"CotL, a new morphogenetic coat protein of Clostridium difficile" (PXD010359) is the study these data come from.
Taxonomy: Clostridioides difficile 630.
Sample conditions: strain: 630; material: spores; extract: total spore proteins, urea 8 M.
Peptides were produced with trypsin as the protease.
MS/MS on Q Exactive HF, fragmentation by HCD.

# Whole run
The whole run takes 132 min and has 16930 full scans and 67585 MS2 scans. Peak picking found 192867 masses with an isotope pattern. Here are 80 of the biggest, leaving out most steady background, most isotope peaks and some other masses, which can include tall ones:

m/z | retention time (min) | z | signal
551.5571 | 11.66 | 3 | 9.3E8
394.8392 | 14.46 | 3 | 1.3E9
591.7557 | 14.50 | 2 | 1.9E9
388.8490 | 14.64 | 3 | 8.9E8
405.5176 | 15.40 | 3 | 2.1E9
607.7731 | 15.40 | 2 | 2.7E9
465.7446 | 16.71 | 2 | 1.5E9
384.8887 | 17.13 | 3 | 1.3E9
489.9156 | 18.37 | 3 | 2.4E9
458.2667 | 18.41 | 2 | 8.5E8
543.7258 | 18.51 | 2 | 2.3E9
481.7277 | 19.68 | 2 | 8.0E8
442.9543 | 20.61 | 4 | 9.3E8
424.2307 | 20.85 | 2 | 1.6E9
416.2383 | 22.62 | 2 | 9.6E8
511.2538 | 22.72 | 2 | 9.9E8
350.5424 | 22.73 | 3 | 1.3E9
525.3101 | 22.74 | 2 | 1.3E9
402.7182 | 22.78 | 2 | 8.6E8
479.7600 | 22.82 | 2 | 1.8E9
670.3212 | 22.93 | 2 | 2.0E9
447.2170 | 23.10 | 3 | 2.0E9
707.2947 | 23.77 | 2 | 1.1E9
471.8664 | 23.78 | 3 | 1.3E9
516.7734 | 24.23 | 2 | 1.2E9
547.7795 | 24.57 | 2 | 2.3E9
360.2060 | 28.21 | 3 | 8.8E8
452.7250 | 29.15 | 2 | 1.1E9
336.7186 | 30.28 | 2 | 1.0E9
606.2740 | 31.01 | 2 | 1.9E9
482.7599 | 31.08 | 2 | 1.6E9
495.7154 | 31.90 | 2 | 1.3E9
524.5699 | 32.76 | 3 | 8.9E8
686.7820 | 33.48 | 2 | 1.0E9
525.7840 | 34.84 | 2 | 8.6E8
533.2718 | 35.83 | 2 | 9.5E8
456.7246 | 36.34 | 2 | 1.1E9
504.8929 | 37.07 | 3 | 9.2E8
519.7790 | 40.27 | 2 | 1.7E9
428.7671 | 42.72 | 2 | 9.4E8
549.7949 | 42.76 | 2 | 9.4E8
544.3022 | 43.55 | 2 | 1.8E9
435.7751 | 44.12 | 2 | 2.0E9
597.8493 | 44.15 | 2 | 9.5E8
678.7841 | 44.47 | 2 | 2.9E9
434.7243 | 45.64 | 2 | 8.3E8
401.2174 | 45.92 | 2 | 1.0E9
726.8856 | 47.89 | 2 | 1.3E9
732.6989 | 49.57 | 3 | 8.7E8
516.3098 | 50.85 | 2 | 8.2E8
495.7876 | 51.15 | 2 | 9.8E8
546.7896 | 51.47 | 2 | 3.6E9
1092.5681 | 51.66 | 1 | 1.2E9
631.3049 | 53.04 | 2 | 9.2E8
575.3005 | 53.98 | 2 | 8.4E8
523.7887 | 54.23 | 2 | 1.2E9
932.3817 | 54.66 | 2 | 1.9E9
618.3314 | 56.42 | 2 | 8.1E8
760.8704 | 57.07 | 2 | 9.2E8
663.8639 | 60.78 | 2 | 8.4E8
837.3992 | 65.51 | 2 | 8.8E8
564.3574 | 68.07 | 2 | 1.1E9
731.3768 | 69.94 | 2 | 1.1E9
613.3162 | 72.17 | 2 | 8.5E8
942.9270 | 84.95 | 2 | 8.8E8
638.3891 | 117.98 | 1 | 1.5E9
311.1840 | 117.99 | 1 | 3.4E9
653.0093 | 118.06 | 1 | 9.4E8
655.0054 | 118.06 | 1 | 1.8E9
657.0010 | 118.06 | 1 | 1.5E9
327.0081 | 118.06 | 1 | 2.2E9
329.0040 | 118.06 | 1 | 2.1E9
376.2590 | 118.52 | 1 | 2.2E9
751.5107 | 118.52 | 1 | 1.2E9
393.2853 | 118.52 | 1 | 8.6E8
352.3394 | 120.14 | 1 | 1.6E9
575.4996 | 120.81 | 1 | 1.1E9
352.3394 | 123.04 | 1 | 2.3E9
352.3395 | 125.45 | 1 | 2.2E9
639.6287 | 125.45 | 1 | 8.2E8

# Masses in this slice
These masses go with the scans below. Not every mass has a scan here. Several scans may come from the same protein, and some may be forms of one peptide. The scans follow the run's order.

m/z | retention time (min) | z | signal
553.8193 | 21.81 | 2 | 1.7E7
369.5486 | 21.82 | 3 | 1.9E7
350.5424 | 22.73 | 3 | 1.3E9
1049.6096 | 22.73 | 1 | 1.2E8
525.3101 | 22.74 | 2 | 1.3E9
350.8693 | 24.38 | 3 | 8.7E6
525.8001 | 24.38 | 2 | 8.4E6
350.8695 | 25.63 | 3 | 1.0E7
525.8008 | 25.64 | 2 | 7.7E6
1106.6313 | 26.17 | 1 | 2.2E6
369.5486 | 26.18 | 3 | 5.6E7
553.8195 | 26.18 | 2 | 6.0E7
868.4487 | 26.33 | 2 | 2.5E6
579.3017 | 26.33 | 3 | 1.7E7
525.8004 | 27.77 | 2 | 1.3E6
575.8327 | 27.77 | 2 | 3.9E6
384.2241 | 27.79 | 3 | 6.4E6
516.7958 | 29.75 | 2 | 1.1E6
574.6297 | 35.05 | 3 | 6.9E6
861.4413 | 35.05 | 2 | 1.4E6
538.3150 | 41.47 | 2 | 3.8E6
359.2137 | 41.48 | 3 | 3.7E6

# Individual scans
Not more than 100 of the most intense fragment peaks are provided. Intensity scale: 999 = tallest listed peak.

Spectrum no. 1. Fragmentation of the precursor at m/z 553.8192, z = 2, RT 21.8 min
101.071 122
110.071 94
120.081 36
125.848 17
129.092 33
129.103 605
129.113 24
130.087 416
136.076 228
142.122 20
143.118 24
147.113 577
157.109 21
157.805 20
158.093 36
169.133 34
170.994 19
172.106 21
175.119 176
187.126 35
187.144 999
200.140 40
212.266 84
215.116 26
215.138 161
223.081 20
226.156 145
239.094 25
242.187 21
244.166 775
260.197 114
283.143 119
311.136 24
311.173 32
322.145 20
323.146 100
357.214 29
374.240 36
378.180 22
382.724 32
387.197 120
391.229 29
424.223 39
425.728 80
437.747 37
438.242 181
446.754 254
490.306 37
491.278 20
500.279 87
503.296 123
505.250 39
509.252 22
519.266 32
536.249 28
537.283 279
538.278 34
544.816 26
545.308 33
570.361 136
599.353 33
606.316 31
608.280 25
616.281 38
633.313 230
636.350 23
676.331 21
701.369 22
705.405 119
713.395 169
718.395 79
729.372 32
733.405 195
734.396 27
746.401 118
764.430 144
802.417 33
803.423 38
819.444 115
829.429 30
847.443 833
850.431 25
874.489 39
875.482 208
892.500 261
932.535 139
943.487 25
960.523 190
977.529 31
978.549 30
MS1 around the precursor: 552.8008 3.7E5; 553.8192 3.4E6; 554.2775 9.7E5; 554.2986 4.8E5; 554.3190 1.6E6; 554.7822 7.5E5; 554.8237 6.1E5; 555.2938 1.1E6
Labelled peaks:
147.113  y1
260.197  y2
374.240  y3
570.361  y5
382.724  y6++
892.500  y7
446.754  y7++
503.296  y8++
215.138  b2
537.283  b4
733.405  b6
847.443  b7
424.223  b7++
960.523  b8
129.103  y1-H2O
130.087  y1-NH3
242.187  y2-H2O
357.214  y3-NH3
875.482  y7-NH3
438.242  y7-NH3++
519.266  b4-H2O
829.429  b7-H2O
943.487  b8-NH3
187.144  a2
705.405  a6
819.444  a7
932.535  a8
544.816  p-H2O++
545.308  p-NH3++
311.173  int(PVN)
323.146  int(QH[Carbamidomethyl])
505.250  int(H[Carbamidomethyl]PVN)
101.071  Q immonium
110.071  H immonium
Best hit: TIQH[Carbamidomethyl]PVNIK (prob. 0.90)
Protein: Spore coat protein, manganese catalase (cotD, Q181Y5)

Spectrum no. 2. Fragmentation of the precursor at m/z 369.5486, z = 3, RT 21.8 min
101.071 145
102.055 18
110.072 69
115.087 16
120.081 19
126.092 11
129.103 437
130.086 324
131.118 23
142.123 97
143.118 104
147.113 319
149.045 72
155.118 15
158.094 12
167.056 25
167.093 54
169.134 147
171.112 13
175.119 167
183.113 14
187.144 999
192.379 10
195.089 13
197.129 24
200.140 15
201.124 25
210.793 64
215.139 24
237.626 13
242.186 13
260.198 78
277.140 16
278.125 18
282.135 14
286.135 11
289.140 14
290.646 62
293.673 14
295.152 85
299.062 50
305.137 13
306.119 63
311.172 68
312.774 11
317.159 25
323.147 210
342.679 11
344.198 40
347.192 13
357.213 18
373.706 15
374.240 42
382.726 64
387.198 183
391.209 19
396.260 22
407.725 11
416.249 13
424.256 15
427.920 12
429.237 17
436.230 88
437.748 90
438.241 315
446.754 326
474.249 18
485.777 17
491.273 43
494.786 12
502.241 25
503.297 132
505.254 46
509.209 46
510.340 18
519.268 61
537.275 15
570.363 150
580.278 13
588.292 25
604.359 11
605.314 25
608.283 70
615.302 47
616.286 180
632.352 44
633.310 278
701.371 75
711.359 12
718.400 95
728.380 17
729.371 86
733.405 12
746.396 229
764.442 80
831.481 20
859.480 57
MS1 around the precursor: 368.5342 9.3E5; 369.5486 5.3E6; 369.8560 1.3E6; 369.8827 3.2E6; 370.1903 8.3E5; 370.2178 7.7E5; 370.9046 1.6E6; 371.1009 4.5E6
Same neutral mass as scan 1, at another charge and at about the same time. The peaks in common include that scan's b6, y1, y2, y3, y5, y6++, y7++ and y8++.
Labelled peaks:
147.113  y1
260.198  y2
374.240  y3
570.363  y5
764.442  y6
382.726  y6++
446.754  y7++
503.297  y8++
215.139  b2
537.275  b4
733.405  b6
129.103  y1-H2O
130.086  y1-NH3
242.186  y2-H2O
357.213  y3-NH3
438.241  y7-NH3++
494.786  y8-NH3++
197.129  b2-H2O
519.268  b4-H2O
187.144  a2
295.152  int(QH[Carbamidomethyl]-CO)
311.172  int(PVN)
323.147  int(QH[Carbamidomethyl])
391.209  int(H[Carbamidomethyl]PV)
424.256  int(PVNI)
436.230  int(IQH[Carbamidomethyl])
505.254  int(H[Carbamidomethyl]PVN)
101.071  Q immonium
110.072  H immonium
Best hit: TIQH[Carbamidomethyl]PVNIK (prob. 0.90)
Protein: Spore coat protein, manganese catalase (cotD, Q181Y5)

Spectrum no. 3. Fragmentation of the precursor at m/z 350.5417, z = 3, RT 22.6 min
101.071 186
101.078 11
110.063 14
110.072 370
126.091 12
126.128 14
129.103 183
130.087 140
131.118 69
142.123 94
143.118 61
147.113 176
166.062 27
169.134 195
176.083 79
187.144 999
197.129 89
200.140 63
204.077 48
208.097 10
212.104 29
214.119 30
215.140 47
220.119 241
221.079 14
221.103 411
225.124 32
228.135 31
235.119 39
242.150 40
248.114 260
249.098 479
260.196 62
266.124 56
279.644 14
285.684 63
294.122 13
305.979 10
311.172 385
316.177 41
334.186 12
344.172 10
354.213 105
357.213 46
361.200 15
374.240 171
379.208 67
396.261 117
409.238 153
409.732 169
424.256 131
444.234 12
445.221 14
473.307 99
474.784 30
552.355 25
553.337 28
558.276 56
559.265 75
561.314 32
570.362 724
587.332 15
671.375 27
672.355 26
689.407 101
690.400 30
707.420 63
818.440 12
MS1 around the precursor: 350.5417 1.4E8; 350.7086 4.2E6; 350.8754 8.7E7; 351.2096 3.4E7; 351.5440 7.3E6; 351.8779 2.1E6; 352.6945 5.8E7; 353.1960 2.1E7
Compared with scan 1, the neutral mass is about 57.02 Da lighter. The peaks in common include that scan's b2, y1, y2, y3 and y5. Shifted by that mass, divided by the ion's charge: scan 1's y6++ to 354.213, y8++ to 474.784.
Labelled peaks:
147.113  y1
260.196  y2
374.240  y3
473.307  y4
570.362  y5
285.684  y5++
707.420  y6
354.213  y6++
474.784  y8++
215.140  b2
129.103  y1-H2O
130.087  y1-NH3
357.213  y3-NH3
553.337  y5-NH3
690.400  y6-NH3
409.732  y7-NH3++
197.129  b2-H2O
187.144  a2
200.140  int(NI-CO)
214.119  int(VN)
228.135  int(NI)
235.119  int(HP)
242.150  int(IQ)
266.124  int(QH)
311.172  int(PVN)
334.186  int(HPV)
379.208  int(IQH)
424.256  int(PVNI)
101.071  Q immonium
110.072  H immonium
Best hit: TIQHPVNIK (prob. 0.99)
Protein: Spore coat protein, manganese catalase (cotD, Q181Y5)

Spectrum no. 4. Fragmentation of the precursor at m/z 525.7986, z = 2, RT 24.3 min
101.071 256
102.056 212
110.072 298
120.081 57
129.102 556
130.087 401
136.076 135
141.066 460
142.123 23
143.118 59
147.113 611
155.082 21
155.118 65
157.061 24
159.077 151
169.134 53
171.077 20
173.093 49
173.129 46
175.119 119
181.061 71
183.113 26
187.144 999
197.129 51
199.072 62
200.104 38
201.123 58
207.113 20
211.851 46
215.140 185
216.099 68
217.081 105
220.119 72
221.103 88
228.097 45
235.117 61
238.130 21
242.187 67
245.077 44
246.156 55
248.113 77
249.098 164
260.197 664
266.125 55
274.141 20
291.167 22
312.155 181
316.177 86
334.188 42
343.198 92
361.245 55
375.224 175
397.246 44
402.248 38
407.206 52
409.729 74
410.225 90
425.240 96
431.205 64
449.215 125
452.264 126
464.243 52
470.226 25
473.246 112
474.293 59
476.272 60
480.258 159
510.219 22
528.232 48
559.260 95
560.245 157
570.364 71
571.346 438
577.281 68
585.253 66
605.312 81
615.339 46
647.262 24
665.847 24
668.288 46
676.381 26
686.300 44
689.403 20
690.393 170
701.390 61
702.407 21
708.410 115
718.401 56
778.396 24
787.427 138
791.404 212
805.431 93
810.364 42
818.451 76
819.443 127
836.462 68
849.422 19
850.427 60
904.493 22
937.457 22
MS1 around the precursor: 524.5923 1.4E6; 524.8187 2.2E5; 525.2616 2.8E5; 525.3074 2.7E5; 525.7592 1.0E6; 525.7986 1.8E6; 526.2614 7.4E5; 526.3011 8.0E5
Against scan 3, the neutral mass is about 0.98 Da heavier. Shared peaks include scan 3's b2, y1 and y2. Shifted by that mass: scan 3's y3 to 375.224, y4 to 474.293, y5 to 571.346, y6 to 708.410.
Labelled peaks:
147.113  y1
260.197  y2
375.224  y3
474.293  y4
571.346  y5
708.410  y6
836.462  y7
215.140  b2
343.198  b3
480.258  b4
676.381  b6
791.404  b7
904.493  b8
129.102  y1-H2O
130.087  y1-NH3
242.187  y2-H2O
819.443  y7-NH3
410.225  y7-NH3++
197.129  b2-H2O
187.144  a2
452.264  a4
235.117  int(HP)
238.130  int(QH-CO)
266.125  int(QH)
312.155  int(PVN[Deamidated])
334.188  int(HPV)
425.240  int(PVN[Deamidated]I)
449.215  int(HPVN[Deamidated])
101.071  Q immonium
110.072  H immonium
Best hit: TIQHPVN[Deamidated]IK (prob. 0.99)
Protein: Spore coat protein, manganese catalase (cotD, Q181Y5)

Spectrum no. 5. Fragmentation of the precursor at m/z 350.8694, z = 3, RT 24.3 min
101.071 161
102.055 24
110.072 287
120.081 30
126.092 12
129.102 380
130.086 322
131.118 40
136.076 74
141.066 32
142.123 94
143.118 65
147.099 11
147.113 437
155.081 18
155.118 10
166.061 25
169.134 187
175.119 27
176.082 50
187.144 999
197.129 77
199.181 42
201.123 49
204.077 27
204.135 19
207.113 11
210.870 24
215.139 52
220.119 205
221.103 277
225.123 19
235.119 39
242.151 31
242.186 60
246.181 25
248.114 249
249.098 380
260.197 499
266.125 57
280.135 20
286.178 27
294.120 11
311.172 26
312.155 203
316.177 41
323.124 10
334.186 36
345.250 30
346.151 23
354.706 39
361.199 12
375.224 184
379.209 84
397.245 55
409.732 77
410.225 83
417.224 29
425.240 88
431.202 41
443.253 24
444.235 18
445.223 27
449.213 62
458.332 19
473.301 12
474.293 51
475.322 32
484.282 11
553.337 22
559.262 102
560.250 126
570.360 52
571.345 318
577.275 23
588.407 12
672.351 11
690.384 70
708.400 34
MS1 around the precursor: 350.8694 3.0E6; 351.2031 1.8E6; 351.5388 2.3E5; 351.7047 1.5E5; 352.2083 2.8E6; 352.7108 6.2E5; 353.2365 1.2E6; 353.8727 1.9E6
The same neutral mass as scan 4, at another charge and at about the same time. The peaks in common include scan 4's b2, y1, y2, y3, y4, y5 and y6.
Labelled peaks:
147.113  y1
260.197  y2
375.224  y3
474.293  y4
571.345  y5
286.178  y5++
708.400  y6
354.706  y6++
215.139  b2
129.102  y1-H2O
130.086  y1-NH3
242.186  y2-H2O
410.225  y7-NH3++
197.129  b2-H2O
444.235  b8-NH3++
187.144  a2
235.119  int(HP)
242.151  int(IQ)
266.125  int(QH)
312.155  int(PVN[Deamidated])
334.186  int(HPV)
379.209  int(IQH)
425.240  int(PVN[Deamidated]I)
449.213  int(HPVN[Deamidated])
101.071  Q immonium
110.072  H immonium
Best hit: TIQHPVN[Deamidated]IK (prob. 0.99)
Protein: Spore coat protein, manganese catalase (cotD, Q181Y5)

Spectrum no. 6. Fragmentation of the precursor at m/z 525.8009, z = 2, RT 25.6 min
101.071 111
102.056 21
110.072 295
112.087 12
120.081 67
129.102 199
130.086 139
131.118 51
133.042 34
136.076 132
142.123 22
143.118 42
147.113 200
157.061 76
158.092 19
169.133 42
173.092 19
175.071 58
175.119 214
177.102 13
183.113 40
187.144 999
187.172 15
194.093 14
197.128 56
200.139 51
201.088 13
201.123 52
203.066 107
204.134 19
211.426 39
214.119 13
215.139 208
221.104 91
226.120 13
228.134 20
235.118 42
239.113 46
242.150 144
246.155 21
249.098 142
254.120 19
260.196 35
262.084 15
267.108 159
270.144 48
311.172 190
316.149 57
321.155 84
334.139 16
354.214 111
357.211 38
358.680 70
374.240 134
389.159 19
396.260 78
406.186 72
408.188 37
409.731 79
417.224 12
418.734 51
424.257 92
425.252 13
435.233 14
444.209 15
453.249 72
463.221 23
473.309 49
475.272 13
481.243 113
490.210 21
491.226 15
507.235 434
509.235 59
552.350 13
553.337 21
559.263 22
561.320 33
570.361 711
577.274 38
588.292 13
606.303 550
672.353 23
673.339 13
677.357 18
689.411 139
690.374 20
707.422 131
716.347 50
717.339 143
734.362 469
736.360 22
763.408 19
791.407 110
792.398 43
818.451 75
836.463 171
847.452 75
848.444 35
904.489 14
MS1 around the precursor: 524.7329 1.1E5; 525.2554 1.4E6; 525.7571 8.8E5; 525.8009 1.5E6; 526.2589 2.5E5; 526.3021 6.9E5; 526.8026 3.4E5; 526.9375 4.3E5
Same neutral mass as scan 5, in a different charge state. A modification may sit on another residue here, which would move the fragments between the two sites. Shared peaks include that scan's b2, y1 and y2.
Labelled peaks:
147.113  y1
260.196  y2
374.240  y3
473.309  y4
570.361  y5
707.422  y6
354.214  y6++
836.463  y7
418.734  y7++
475.272  y8++
215.139  b2
481.243  b4
677.357  b6
791.407  b7
904.489  b8
129.102  y1-H2O
130.086  y1-NH3
357.211  y3-NH3
553.337  y5-NH3
197.128  b2-H2O
187.144  a2
453.249  a4
763.408  a7
311.172  int(PVN)
424.257  int(PVNI)
110.072  H immonium
Best hit: TIQ[Deamidated]HPVNIK (prob. 0.99)
Protein: Spore coat protein, manganese catalase (cotD, Q181Y5)

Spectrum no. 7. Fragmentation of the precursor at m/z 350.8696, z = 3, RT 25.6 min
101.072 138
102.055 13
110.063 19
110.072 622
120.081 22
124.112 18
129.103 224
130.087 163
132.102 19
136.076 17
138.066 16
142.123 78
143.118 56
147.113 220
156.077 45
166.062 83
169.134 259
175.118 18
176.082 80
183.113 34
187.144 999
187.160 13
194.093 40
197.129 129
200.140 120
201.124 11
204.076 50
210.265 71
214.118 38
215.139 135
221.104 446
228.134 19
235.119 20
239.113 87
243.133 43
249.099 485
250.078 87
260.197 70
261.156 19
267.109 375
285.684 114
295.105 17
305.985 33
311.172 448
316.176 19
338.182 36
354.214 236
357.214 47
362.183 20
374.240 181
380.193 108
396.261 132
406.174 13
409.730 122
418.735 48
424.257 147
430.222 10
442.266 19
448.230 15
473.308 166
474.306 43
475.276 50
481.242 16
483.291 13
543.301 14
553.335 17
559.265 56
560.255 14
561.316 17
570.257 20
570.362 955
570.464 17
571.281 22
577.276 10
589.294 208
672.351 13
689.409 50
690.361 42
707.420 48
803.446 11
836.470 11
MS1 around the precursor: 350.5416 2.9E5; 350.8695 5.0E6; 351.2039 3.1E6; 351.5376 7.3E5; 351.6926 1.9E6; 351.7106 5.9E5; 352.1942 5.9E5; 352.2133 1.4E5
Same neutral mass as scan 6, at another charge and at about the same time. Shared peaks include scan 6's y3, y4, y5, y6, y6++, y7, y7++ and y8++.
Labelled peaks:
147.113  y1
260.197  y2
374.240  y3
473.308  y4
570.362  y5
285.684  y5++
707.420  y6
354.214  y6++
836.470  y7
418.735  y7++
475.276  y8++
215.139  b2
481.242  b4
129.103  y1-H2O
130.087  y1-NH3
357.214  y3-NH3
553.335  y5-NH3
197.129  b2-H2O
187.144  a2
200.140  int(NI-CO)
214.118  int(VN)
228.134  int(NI)
235.119  int(HP)
239.113  int(Q[Deamidated]H-CO)
243.133  int(IQ[Deamidated])
267.109  int(Q[Deamidated]H)
311.172  int(PVN)
380.193  int(IQ[Deamidated]H)
424.257  int(PVNI)
448.230  int(HPVN)
110.072  H immonium
Best hit: TIQ[Deamidated]HPVNIK (prob. 0.99)
Protein: Spore coat protein, manganese catalase (cotD, Q181Y5)

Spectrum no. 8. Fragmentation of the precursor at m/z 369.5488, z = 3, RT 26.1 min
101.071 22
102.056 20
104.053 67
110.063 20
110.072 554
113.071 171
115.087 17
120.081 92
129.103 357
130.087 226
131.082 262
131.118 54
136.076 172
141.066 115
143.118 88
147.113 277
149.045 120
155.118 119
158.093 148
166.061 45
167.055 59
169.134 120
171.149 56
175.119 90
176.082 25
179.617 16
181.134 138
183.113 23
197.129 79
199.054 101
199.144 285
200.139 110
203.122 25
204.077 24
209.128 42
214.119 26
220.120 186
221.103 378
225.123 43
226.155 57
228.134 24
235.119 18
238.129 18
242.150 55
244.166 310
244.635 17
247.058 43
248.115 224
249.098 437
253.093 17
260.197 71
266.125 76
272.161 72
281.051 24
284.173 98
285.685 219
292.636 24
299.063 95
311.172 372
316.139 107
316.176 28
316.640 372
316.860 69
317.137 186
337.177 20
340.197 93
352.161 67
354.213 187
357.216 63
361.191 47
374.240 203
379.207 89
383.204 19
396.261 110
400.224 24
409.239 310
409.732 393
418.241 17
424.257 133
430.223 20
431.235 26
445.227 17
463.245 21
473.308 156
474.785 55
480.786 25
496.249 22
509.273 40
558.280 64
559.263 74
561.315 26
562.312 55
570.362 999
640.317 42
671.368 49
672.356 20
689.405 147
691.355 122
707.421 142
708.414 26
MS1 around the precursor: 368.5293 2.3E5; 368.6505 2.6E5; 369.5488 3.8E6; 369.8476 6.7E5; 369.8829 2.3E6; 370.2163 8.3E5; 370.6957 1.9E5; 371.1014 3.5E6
Same precursor as scan 2, but 4 min later. A modification may sit on another residue here, which would move the fragments between the two sites. The peaks in common include that scan's y1, y2, y3 and y5.
Labelled peaks:
147.113  y1
260.197  y2
374.240  y3
473.308  y4
570.362  y5
285.685  y5++
707.421  y6
354.213  y6++
418.241  y7++
474.785  y8++
316.860  y8+++
272.161  b2
400.224  b3
129.103  y1-H2O
130.087  y1-NH3
357.216  y3-NH3
409.732  y7-NH3++
131.082  a1
244.166  a2
311.172  int(PVN)
379.207  int(IQH)
424.257  int(PVNI)
101.071  Q immonium
110.072  H immonium
Best hit: [Carbamidomethyl]-TIQHPVNIK (prob. 0.85)
Protein: Spore coat protein, manganese catalase (cotD, Q181Y5)

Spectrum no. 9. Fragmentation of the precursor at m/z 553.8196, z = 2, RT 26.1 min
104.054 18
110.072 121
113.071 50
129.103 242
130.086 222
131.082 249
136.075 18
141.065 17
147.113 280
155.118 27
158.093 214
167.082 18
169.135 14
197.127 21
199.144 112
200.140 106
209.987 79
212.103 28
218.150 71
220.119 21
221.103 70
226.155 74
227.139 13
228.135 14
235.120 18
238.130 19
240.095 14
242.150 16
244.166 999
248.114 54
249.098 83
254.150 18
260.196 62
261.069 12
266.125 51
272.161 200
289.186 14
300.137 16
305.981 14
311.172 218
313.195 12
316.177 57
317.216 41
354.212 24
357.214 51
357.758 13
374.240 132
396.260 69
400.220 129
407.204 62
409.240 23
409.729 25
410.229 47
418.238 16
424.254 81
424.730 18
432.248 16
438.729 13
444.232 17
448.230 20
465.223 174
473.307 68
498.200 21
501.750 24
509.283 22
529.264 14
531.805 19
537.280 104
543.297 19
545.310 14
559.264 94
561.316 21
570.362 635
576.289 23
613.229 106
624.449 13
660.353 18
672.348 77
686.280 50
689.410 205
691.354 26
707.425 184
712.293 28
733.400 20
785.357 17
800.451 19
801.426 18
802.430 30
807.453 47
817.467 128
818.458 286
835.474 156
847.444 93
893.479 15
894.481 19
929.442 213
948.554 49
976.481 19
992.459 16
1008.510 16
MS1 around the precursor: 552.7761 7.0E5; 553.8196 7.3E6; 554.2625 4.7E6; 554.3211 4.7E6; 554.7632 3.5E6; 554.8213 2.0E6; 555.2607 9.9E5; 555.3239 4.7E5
Same neutral mass as scan 8, at another charge and at about the same time. Recurring here: that scan's y1, y2, y3, y4, y5, y6, y6++ and y7++.
Labelled peaks:
147.113  y1
260.196  y2
374.240  y3
473.307  y4
570.362  y5
707.425  y6
354.212  y6++
835.474  y7
418.238  y7++
948.554  y8
272.161  b2
400.220  b3
537.280  b4
733.400  b6
847.444  b7
129.103  y1-H2O
130.086  y1-NH3
357.214  y3-NH3
818.458  y7-NH3
409.729  y7-NH3++
254.150  b2-H2O
131.082  a1
244.166  a2
509.283  a4
545.310  p-NH3++
169.135  int(PV-CO)
197.127  int(PV)
200.140  int(NI-CO)
228.135  int(NI)
235.120  int(HP)
238.130  int(QH-CO)
242.150  int(IQ)
266.125  int(QH)
311.172  int(PVN)
424.254  int(PVNI)
448.230  int(HPVN)
110.072  H immonium
Best hit: [Carbamidomethyl]-TIQHPVNIK (prob. 0.90)
Protein: Spore coat protein, manganese catalase (cotD, Q181Y5)

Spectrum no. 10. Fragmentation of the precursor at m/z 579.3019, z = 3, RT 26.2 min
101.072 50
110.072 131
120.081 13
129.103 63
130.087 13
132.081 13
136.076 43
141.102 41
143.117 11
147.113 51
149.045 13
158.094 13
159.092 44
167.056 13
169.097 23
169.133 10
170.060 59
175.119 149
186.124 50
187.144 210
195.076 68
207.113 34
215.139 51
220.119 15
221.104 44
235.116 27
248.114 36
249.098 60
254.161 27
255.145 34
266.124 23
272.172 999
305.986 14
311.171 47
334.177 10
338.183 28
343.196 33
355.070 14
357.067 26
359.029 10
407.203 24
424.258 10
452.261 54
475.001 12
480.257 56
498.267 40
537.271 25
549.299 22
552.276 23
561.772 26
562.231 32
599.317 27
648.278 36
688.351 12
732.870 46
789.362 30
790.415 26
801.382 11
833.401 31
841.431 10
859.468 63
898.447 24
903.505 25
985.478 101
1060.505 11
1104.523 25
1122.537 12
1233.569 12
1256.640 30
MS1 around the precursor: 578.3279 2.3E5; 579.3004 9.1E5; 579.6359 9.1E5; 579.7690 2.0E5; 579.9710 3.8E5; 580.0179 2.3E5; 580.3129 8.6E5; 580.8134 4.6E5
Compared with scan 3, this peptide measures about 686.28 Da heavier. The peaks in common include scan 3's b2. Moved by the same mass: scan 3's y1 to 833.401 (y6 here), y5 to 1256.640 (y10 here).
Labelled peaks:
175.119  y1
272.172  y2
648.278  y5
833.401  y6
1256.640  y10
215.139  b2
343.196  b3
480.257  b4
790.415  b7
903.505  b8
452.261  b8++
732.870  b12++
158.094  y1-NH3
254.161  y2-H2O
255.145  y2-NH3
688.351  y11-H2O++
187.144  a2
266.124  int(QH)
311.171  int(PVN)
424.258  int(PVNI)
562.231  int(K[Carbamidomethyl]TC[Carbamidomethyl]D)
101.072  Q immonium
110.072  H immonium
Best hit: TIQHPVNIK[Carbamidomethyl]TC[Carbamidomethyl]DPR (prob. 0.75)
Protein: Spore coat protein, manganese catalase (cotD, Q181Y5), if the peptide is right

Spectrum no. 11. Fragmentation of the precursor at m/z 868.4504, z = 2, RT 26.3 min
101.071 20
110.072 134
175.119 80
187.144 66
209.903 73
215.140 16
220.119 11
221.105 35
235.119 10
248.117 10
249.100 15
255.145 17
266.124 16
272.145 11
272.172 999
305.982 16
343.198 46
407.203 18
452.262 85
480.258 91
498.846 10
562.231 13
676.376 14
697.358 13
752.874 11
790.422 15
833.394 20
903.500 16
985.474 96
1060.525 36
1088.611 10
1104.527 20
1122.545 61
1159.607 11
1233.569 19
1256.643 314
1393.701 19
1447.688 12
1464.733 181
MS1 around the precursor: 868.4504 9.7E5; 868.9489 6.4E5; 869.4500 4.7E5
Against scan 2, the neutral mass is about 629.26 Da heavier. The peaks in common include that scan's b2. Moved by the same mass, divided by the ion's charge: scan 2's y6 to 1393.701 (y11 here), y6++ to 697.358 (y11++ here).
Labelled peaks:
175.119  y1
272.172  y2
833.394  y6
1060.525  y8
1256.643  y10
1393.701  y11
697.358  y11++
215.140  b2
343.198  b3
480.258  b4
676.376  b6
790.422  b7
903.500  b8
452.262  b8++
1088.611  b9
1464.733  b12
255.145  y2-NH3
752.874  y12-NH3++
1447.688  b12-NH3
187.144  a2
235.119  int(HP)
266.124  int(QH)
562.231  int(K[Carbamidomethyl]TC[Carbamidomethyl]D)
101.071  Q immonium
110.072  H immonium
Best hit: TIQHPVNIK[Carbamidomethyl]TC[Carbamidomethyl]DPR (prob. 0.70)
Protein: Spore coat protein, manganese catalase (cotD, Q181Y5), if the peptide is right

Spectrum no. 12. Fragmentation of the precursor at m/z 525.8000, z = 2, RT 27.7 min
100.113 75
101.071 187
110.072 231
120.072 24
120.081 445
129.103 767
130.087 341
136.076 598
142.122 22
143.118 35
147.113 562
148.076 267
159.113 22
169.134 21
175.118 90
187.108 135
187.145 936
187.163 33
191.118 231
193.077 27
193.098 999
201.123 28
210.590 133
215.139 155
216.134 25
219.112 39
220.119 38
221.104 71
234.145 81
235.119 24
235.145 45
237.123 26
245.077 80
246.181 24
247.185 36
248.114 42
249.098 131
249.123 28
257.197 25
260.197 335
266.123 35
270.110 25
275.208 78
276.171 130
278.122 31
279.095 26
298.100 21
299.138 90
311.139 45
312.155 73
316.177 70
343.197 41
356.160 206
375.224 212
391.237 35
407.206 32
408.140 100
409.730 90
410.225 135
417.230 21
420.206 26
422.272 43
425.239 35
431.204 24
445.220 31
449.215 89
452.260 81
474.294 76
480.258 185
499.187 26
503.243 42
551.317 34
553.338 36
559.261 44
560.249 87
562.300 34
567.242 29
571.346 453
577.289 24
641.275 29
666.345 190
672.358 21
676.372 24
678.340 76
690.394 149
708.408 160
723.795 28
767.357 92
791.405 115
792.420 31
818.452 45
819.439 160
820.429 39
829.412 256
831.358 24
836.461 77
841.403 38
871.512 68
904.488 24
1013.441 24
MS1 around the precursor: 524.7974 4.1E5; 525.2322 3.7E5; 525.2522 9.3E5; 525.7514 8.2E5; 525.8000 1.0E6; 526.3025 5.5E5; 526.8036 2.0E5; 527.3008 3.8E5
The same neutral mass as scan 5, in a different charge state, but 3 min later. Shared peaks include scan 5's b2, y1, y2, y3, y4, y5 and y6.
Labelled peaks:
147.113  y1
260.197  y2
375.224  y3
474.294  y4
571.346  y5
708.408  y6
836.461  y7
215.139  b2
343.197  b3
480.258  b4
676.372  b6
791.405  b7
904.488  b8
129.103  y1-H2O
130.087  y1-NH3
819.439  y7-NH3
410.225  y7-NH3++
187.145  a2
452.260  a4
312.155  int(PVN[Deamidated])
425.239  int(PVN[Deamidated]I)
449.215  int(HPVN[Deamidated])
101.071  Q immonium
110.072  H immonium
Best hit: TIQHPVN[Deamidated]IK (prob. 0.99)
Protein: Spore coat protein, manganese catalase (cotD, Q181Y5)

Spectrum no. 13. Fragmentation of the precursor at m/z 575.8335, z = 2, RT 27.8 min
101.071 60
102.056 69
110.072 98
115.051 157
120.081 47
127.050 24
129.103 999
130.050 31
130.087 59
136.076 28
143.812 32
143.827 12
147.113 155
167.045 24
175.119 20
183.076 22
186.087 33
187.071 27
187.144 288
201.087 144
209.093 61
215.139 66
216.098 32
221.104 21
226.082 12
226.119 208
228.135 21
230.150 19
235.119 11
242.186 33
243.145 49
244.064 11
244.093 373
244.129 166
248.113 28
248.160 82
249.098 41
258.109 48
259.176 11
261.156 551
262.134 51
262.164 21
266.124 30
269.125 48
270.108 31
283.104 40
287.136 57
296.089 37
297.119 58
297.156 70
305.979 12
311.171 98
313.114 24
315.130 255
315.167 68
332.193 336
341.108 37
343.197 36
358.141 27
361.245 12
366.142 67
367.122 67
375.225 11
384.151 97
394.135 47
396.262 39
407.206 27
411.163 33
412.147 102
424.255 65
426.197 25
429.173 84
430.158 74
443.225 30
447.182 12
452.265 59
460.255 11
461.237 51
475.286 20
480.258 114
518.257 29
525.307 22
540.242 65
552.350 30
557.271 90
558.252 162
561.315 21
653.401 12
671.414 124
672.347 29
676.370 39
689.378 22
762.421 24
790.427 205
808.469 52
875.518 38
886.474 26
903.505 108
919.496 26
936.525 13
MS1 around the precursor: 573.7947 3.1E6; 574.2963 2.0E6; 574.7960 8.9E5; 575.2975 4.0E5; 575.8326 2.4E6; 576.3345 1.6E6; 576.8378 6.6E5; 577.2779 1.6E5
Relative to scan 2, this peptide measures about 44.03 Da heavier. Shared peaks include that scan's b2. Shifted by that mass, divided by the ion's charge: that scan's y6 to 808.469 (y7 here), y8++ to 525.307 (y9++ here).
Labelled peaks:
248.160  y2
361.245  y3
475.286  y4
671.414  y6
808.469  y7
936.525  y8
525.307  y9++
215.139  b2
343.197  b3
480.258  b4
676.370  b6
790.427  b7
903.505  b8
102.056  y1-H2O
230.150  y2-H2O
653.401  y6-H2O
919.496  y8-NH3
460.255  y8-NH3++
886.474  b8-NH3
187.144  a2
452.265  a4
762.421  a7
101.071  Q immonium
110.072  H immonium
Best hit: TIQHPVNIKT (prob. 0.99)
Protein: Spore coat protein, manganese catalase (cotD, Q181Y5)

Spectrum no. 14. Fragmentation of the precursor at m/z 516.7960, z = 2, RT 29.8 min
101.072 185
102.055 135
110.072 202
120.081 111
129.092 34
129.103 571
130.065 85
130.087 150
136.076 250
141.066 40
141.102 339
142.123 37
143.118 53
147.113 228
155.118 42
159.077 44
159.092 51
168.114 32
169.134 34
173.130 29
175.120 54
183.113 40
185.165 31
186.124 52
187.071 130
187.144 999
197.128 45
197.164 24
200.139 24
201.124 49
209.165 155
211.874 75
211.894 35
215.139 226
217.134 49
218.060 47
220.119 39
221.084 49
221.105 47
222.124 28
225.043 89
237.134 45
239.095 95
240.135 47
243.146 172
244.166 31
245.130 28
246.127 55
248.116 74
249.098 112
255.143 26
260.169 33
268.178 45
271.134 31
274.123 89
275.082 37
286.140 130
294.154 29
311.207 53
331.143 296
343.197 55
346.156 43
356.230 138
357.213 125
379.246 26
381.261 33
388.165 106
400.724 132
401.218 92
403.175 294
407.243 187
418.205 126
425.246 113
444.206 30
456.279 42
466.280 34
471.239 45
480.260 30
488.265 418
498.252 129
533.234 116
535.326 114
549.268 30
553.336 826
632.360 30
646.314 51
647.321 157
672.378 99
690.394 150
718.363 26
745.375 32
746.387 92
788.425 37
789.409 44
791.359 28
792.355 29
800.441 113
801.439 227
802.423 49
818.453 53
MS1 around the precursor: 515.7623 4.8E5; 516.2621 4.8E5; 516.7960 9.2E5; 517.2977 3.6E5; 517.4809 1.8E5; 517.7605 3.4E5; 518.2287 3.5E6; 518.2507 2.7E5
Relative to scan 3, the neutral mass is about 17.03 Da lighter. The peaks in common include scan 3's b2 and y1. Shifted by that mass: scan 3's y3 to 357.213, y4 to 456.279, y5 to 553.336, y6 to 690.394.
Labelled peaks:
147.113  y1
357.213  y3
456.279  y4
553.336  y5
690.394  y6
818.453  y7
215.139  b2
343.197  b3
480.260  b4
129.103  y1-H2O
130.087  y1-NH3
401.218  y7-NH3++
197.128  b2-H2O
187.144  a2
101.072  Q immonium
110.072  H immonium
Best hit: TIQHPVN[Ammonia-loss]IK (prob. 0.70)
Protein: Spore coat protein, manganese catalase (cotD, Q181Y5), if the peptide is right

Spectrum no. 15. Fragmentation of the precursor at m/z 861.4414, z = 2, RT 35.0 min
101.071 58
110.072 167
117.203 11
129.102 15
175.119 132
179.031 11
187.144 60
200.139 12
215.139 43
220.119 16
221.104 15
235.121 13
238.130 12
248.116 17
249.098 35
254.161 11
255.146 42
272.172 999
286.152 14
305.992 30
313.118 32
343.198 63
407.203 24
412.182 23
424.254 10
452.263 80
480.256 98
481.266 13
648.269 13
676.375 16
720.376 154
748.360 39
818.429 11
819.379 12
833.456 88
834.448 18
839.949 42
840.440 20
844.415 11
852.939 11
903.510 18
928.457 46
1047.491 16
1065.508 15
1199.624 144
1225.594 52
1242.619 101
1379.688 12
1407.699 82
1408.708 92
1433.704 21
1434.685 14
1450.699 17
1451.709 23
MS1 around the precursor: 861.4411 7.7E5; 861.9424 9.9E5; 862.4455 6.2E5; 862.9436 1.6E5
Compared with scan 13, the neutral mass is about 571.22 Da heavier. The peaks in common include that scan's b2, b3, b4, b6 and b8. Moved by the same mass: that scan's y2 to 819.379 (y6 here), y6 to 1242.619 (y10 here), y7 to 1379.688 (y11 here).
Labelled peaks:
175.119  y1
272.172  y2
648.269  y5
819.379  y6
1242.619  y10
1379.688  y11
215.139  b2
343.198  b3
480.256  b4
676.375  b6
903.510  b8
452.263  b8++
1450.699  b12
254.161  y2-H2O
255.146  y2-NH3
1225.594  y10-NH3
1433.704  b12-NH3
187.144  a2
852.939  p-NH3++
235.121  int(HP)
424.254  int(PVNI)
101.071  Q immonium
110.072  H immonium
1451.709  b12 M+1
Best hit: TIQHPVNIK[Carbamyl]TC[Carbamidomethyl]DPR (prob. 0.90)
Protein: Spore coat protein, manganese catalase (cotD, Q181Y5)

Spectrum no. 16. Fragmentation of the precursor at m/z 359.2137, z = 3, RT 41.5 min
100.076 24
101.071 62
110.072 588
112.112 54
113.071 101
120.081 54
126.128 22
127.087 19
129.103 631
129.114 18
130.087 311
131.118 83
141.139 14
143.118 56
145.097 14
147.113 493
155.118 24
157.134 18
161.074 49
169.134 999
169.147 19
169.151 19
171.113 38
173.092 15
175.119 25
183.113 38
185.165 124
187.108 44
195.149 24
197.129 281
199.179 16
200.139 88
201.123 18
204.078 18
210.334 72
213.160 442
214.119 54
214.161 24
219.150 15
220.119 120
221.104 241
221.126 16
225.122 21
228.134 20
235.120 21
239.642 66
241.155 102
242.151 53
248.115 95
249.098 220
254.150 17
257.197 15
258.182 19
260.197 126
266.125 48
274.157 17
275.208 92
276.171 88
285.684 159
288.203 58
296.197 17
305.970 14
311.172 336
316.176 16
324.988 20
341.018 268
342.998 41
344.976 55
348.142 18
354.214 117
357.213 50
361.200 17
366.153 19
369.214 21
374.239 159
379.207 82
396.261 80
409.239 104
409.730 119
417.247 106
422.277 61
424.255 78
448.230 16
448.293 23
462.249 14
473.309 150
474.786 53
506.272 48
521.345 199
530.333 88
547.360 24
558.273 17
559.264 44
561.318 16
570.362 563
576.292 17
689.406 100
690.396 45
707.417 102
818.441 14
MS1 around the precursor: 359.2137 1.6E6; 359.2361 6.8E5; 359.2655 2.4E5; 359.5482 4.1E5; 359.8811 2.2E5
Relative to scan 3, the neutral mass is about 26.02 Da heavier. Recurring here: scan 3's y2, y3, y4, y5, y5++, y6, y6++ and y8++. Shifted by that mass: that scan's b2 to 241.155.
Labelled peaks:
147.113  y1
260.197  y2
374.239  y3
473.309  y4
570.362  y5
285.684  y5++
707.417  y6
354.214  y6++
474.786  y8++
241.155  b2
369.214  b3
506.272  b4
129.103  y1-H2O
130.087  y1-NH3
357.213  y3-NH3
690.396  y6-NH3
409.730  y7-NH3++
100.076  a1
213.160  a2
311.172  int(PVN)
379.207  int(IQH)
424.255  int(PVNI)
448.230  int(HPVN)
462.249  int(QHPV)
101.071  Q immonium
110.072  H immonium
Best hit: [Delta:H(2)C(2)]-TIQHPVNIK (prob. 0.90)
Protein: Spore coat protein, manganese catalase (cotD, Q181Y5)

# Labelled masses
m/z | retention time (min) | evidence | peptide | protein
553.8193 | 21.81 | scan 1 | TIQH[Carbamidomethyl]PVNIK | cotD
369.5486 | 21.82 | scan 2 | TIQH[Carbamidomethyl]PVNIK | cotD
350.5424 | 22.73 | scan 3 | TIQHPVNIK | cotD
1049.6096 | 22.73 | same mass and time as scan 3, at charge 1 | TIQHPVNIK | cotD
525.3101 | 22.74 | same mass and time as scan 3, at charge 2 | TIQHPVNIK | cotD
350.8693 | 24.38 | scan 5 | TIQHPVN[Deamidated]IK | cotD
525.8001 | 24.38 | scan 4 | TIQHPVN[Deamidated]IK | cotD
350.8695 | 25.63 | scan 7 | TIQ[Deamidated]HPVNIK | cotD
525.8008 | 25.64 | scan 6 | TIQ[Deamidated]HPVNIK | cotD
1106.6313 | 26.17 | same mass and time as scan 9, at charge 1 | [Carbamidomethyl]-TIQHPVNIK | cotD
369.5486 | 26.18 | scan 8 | [Carbamidomethyl]-TIQHPVNIK | cotD
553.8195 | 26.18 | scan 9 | [Carbamidomethyl]-TIQHPVNIK | cotD
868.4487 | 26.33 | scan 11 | TIQHPVNIK[Carbamidomethyl]TC[Carbamidomethyl]DPR (uncertain) | cotD, if the peptide is right
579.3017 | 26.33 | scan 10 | TIQHPVNIK[Carbamidomethyl]TC[Carbamidomethyl]DPR (uncertain) | cotD, if the peptide is right
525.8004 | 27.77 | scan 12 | TIQHPVN[Deamidated]IK | cotD
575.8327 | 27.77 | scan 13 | TIQHPVNIKT | cotD
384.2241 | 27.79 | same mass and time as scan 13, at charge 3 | TIQHPVNIKT | cotD
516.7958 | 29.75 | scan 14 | TIQHPVN[Ammonia-loss]IK (uncertain) | cotD, if the peptide is right
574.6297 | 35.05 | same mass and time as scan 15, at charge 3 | TIQHPVNIK[Carbamyl]TC[Carbamidomethyl]DPR | cotD
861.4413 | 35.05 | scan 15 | TIQHPVNIK[Carbamyl]TC[Carbamidomethyl]DPR | cotD
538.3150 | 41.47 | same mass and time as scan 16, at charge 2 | [Delta:H(2)C(2)]-TIQHPVNIK | cotD
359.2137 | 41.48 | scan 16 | [Delta:H(2)C(2)]-TIQHPVNIK | cotD

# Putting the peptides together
- Scans 1, 2, 3, 4, 5, 6, 7, 8, 9, 12, 13, 15 and 16: 3 peptides of Spore coat protein, manganese catalase (cotD, Q181Y5). These scans cover residues 7-20 of its 190 residues. Scans 10, 11 and 14 may belong here too.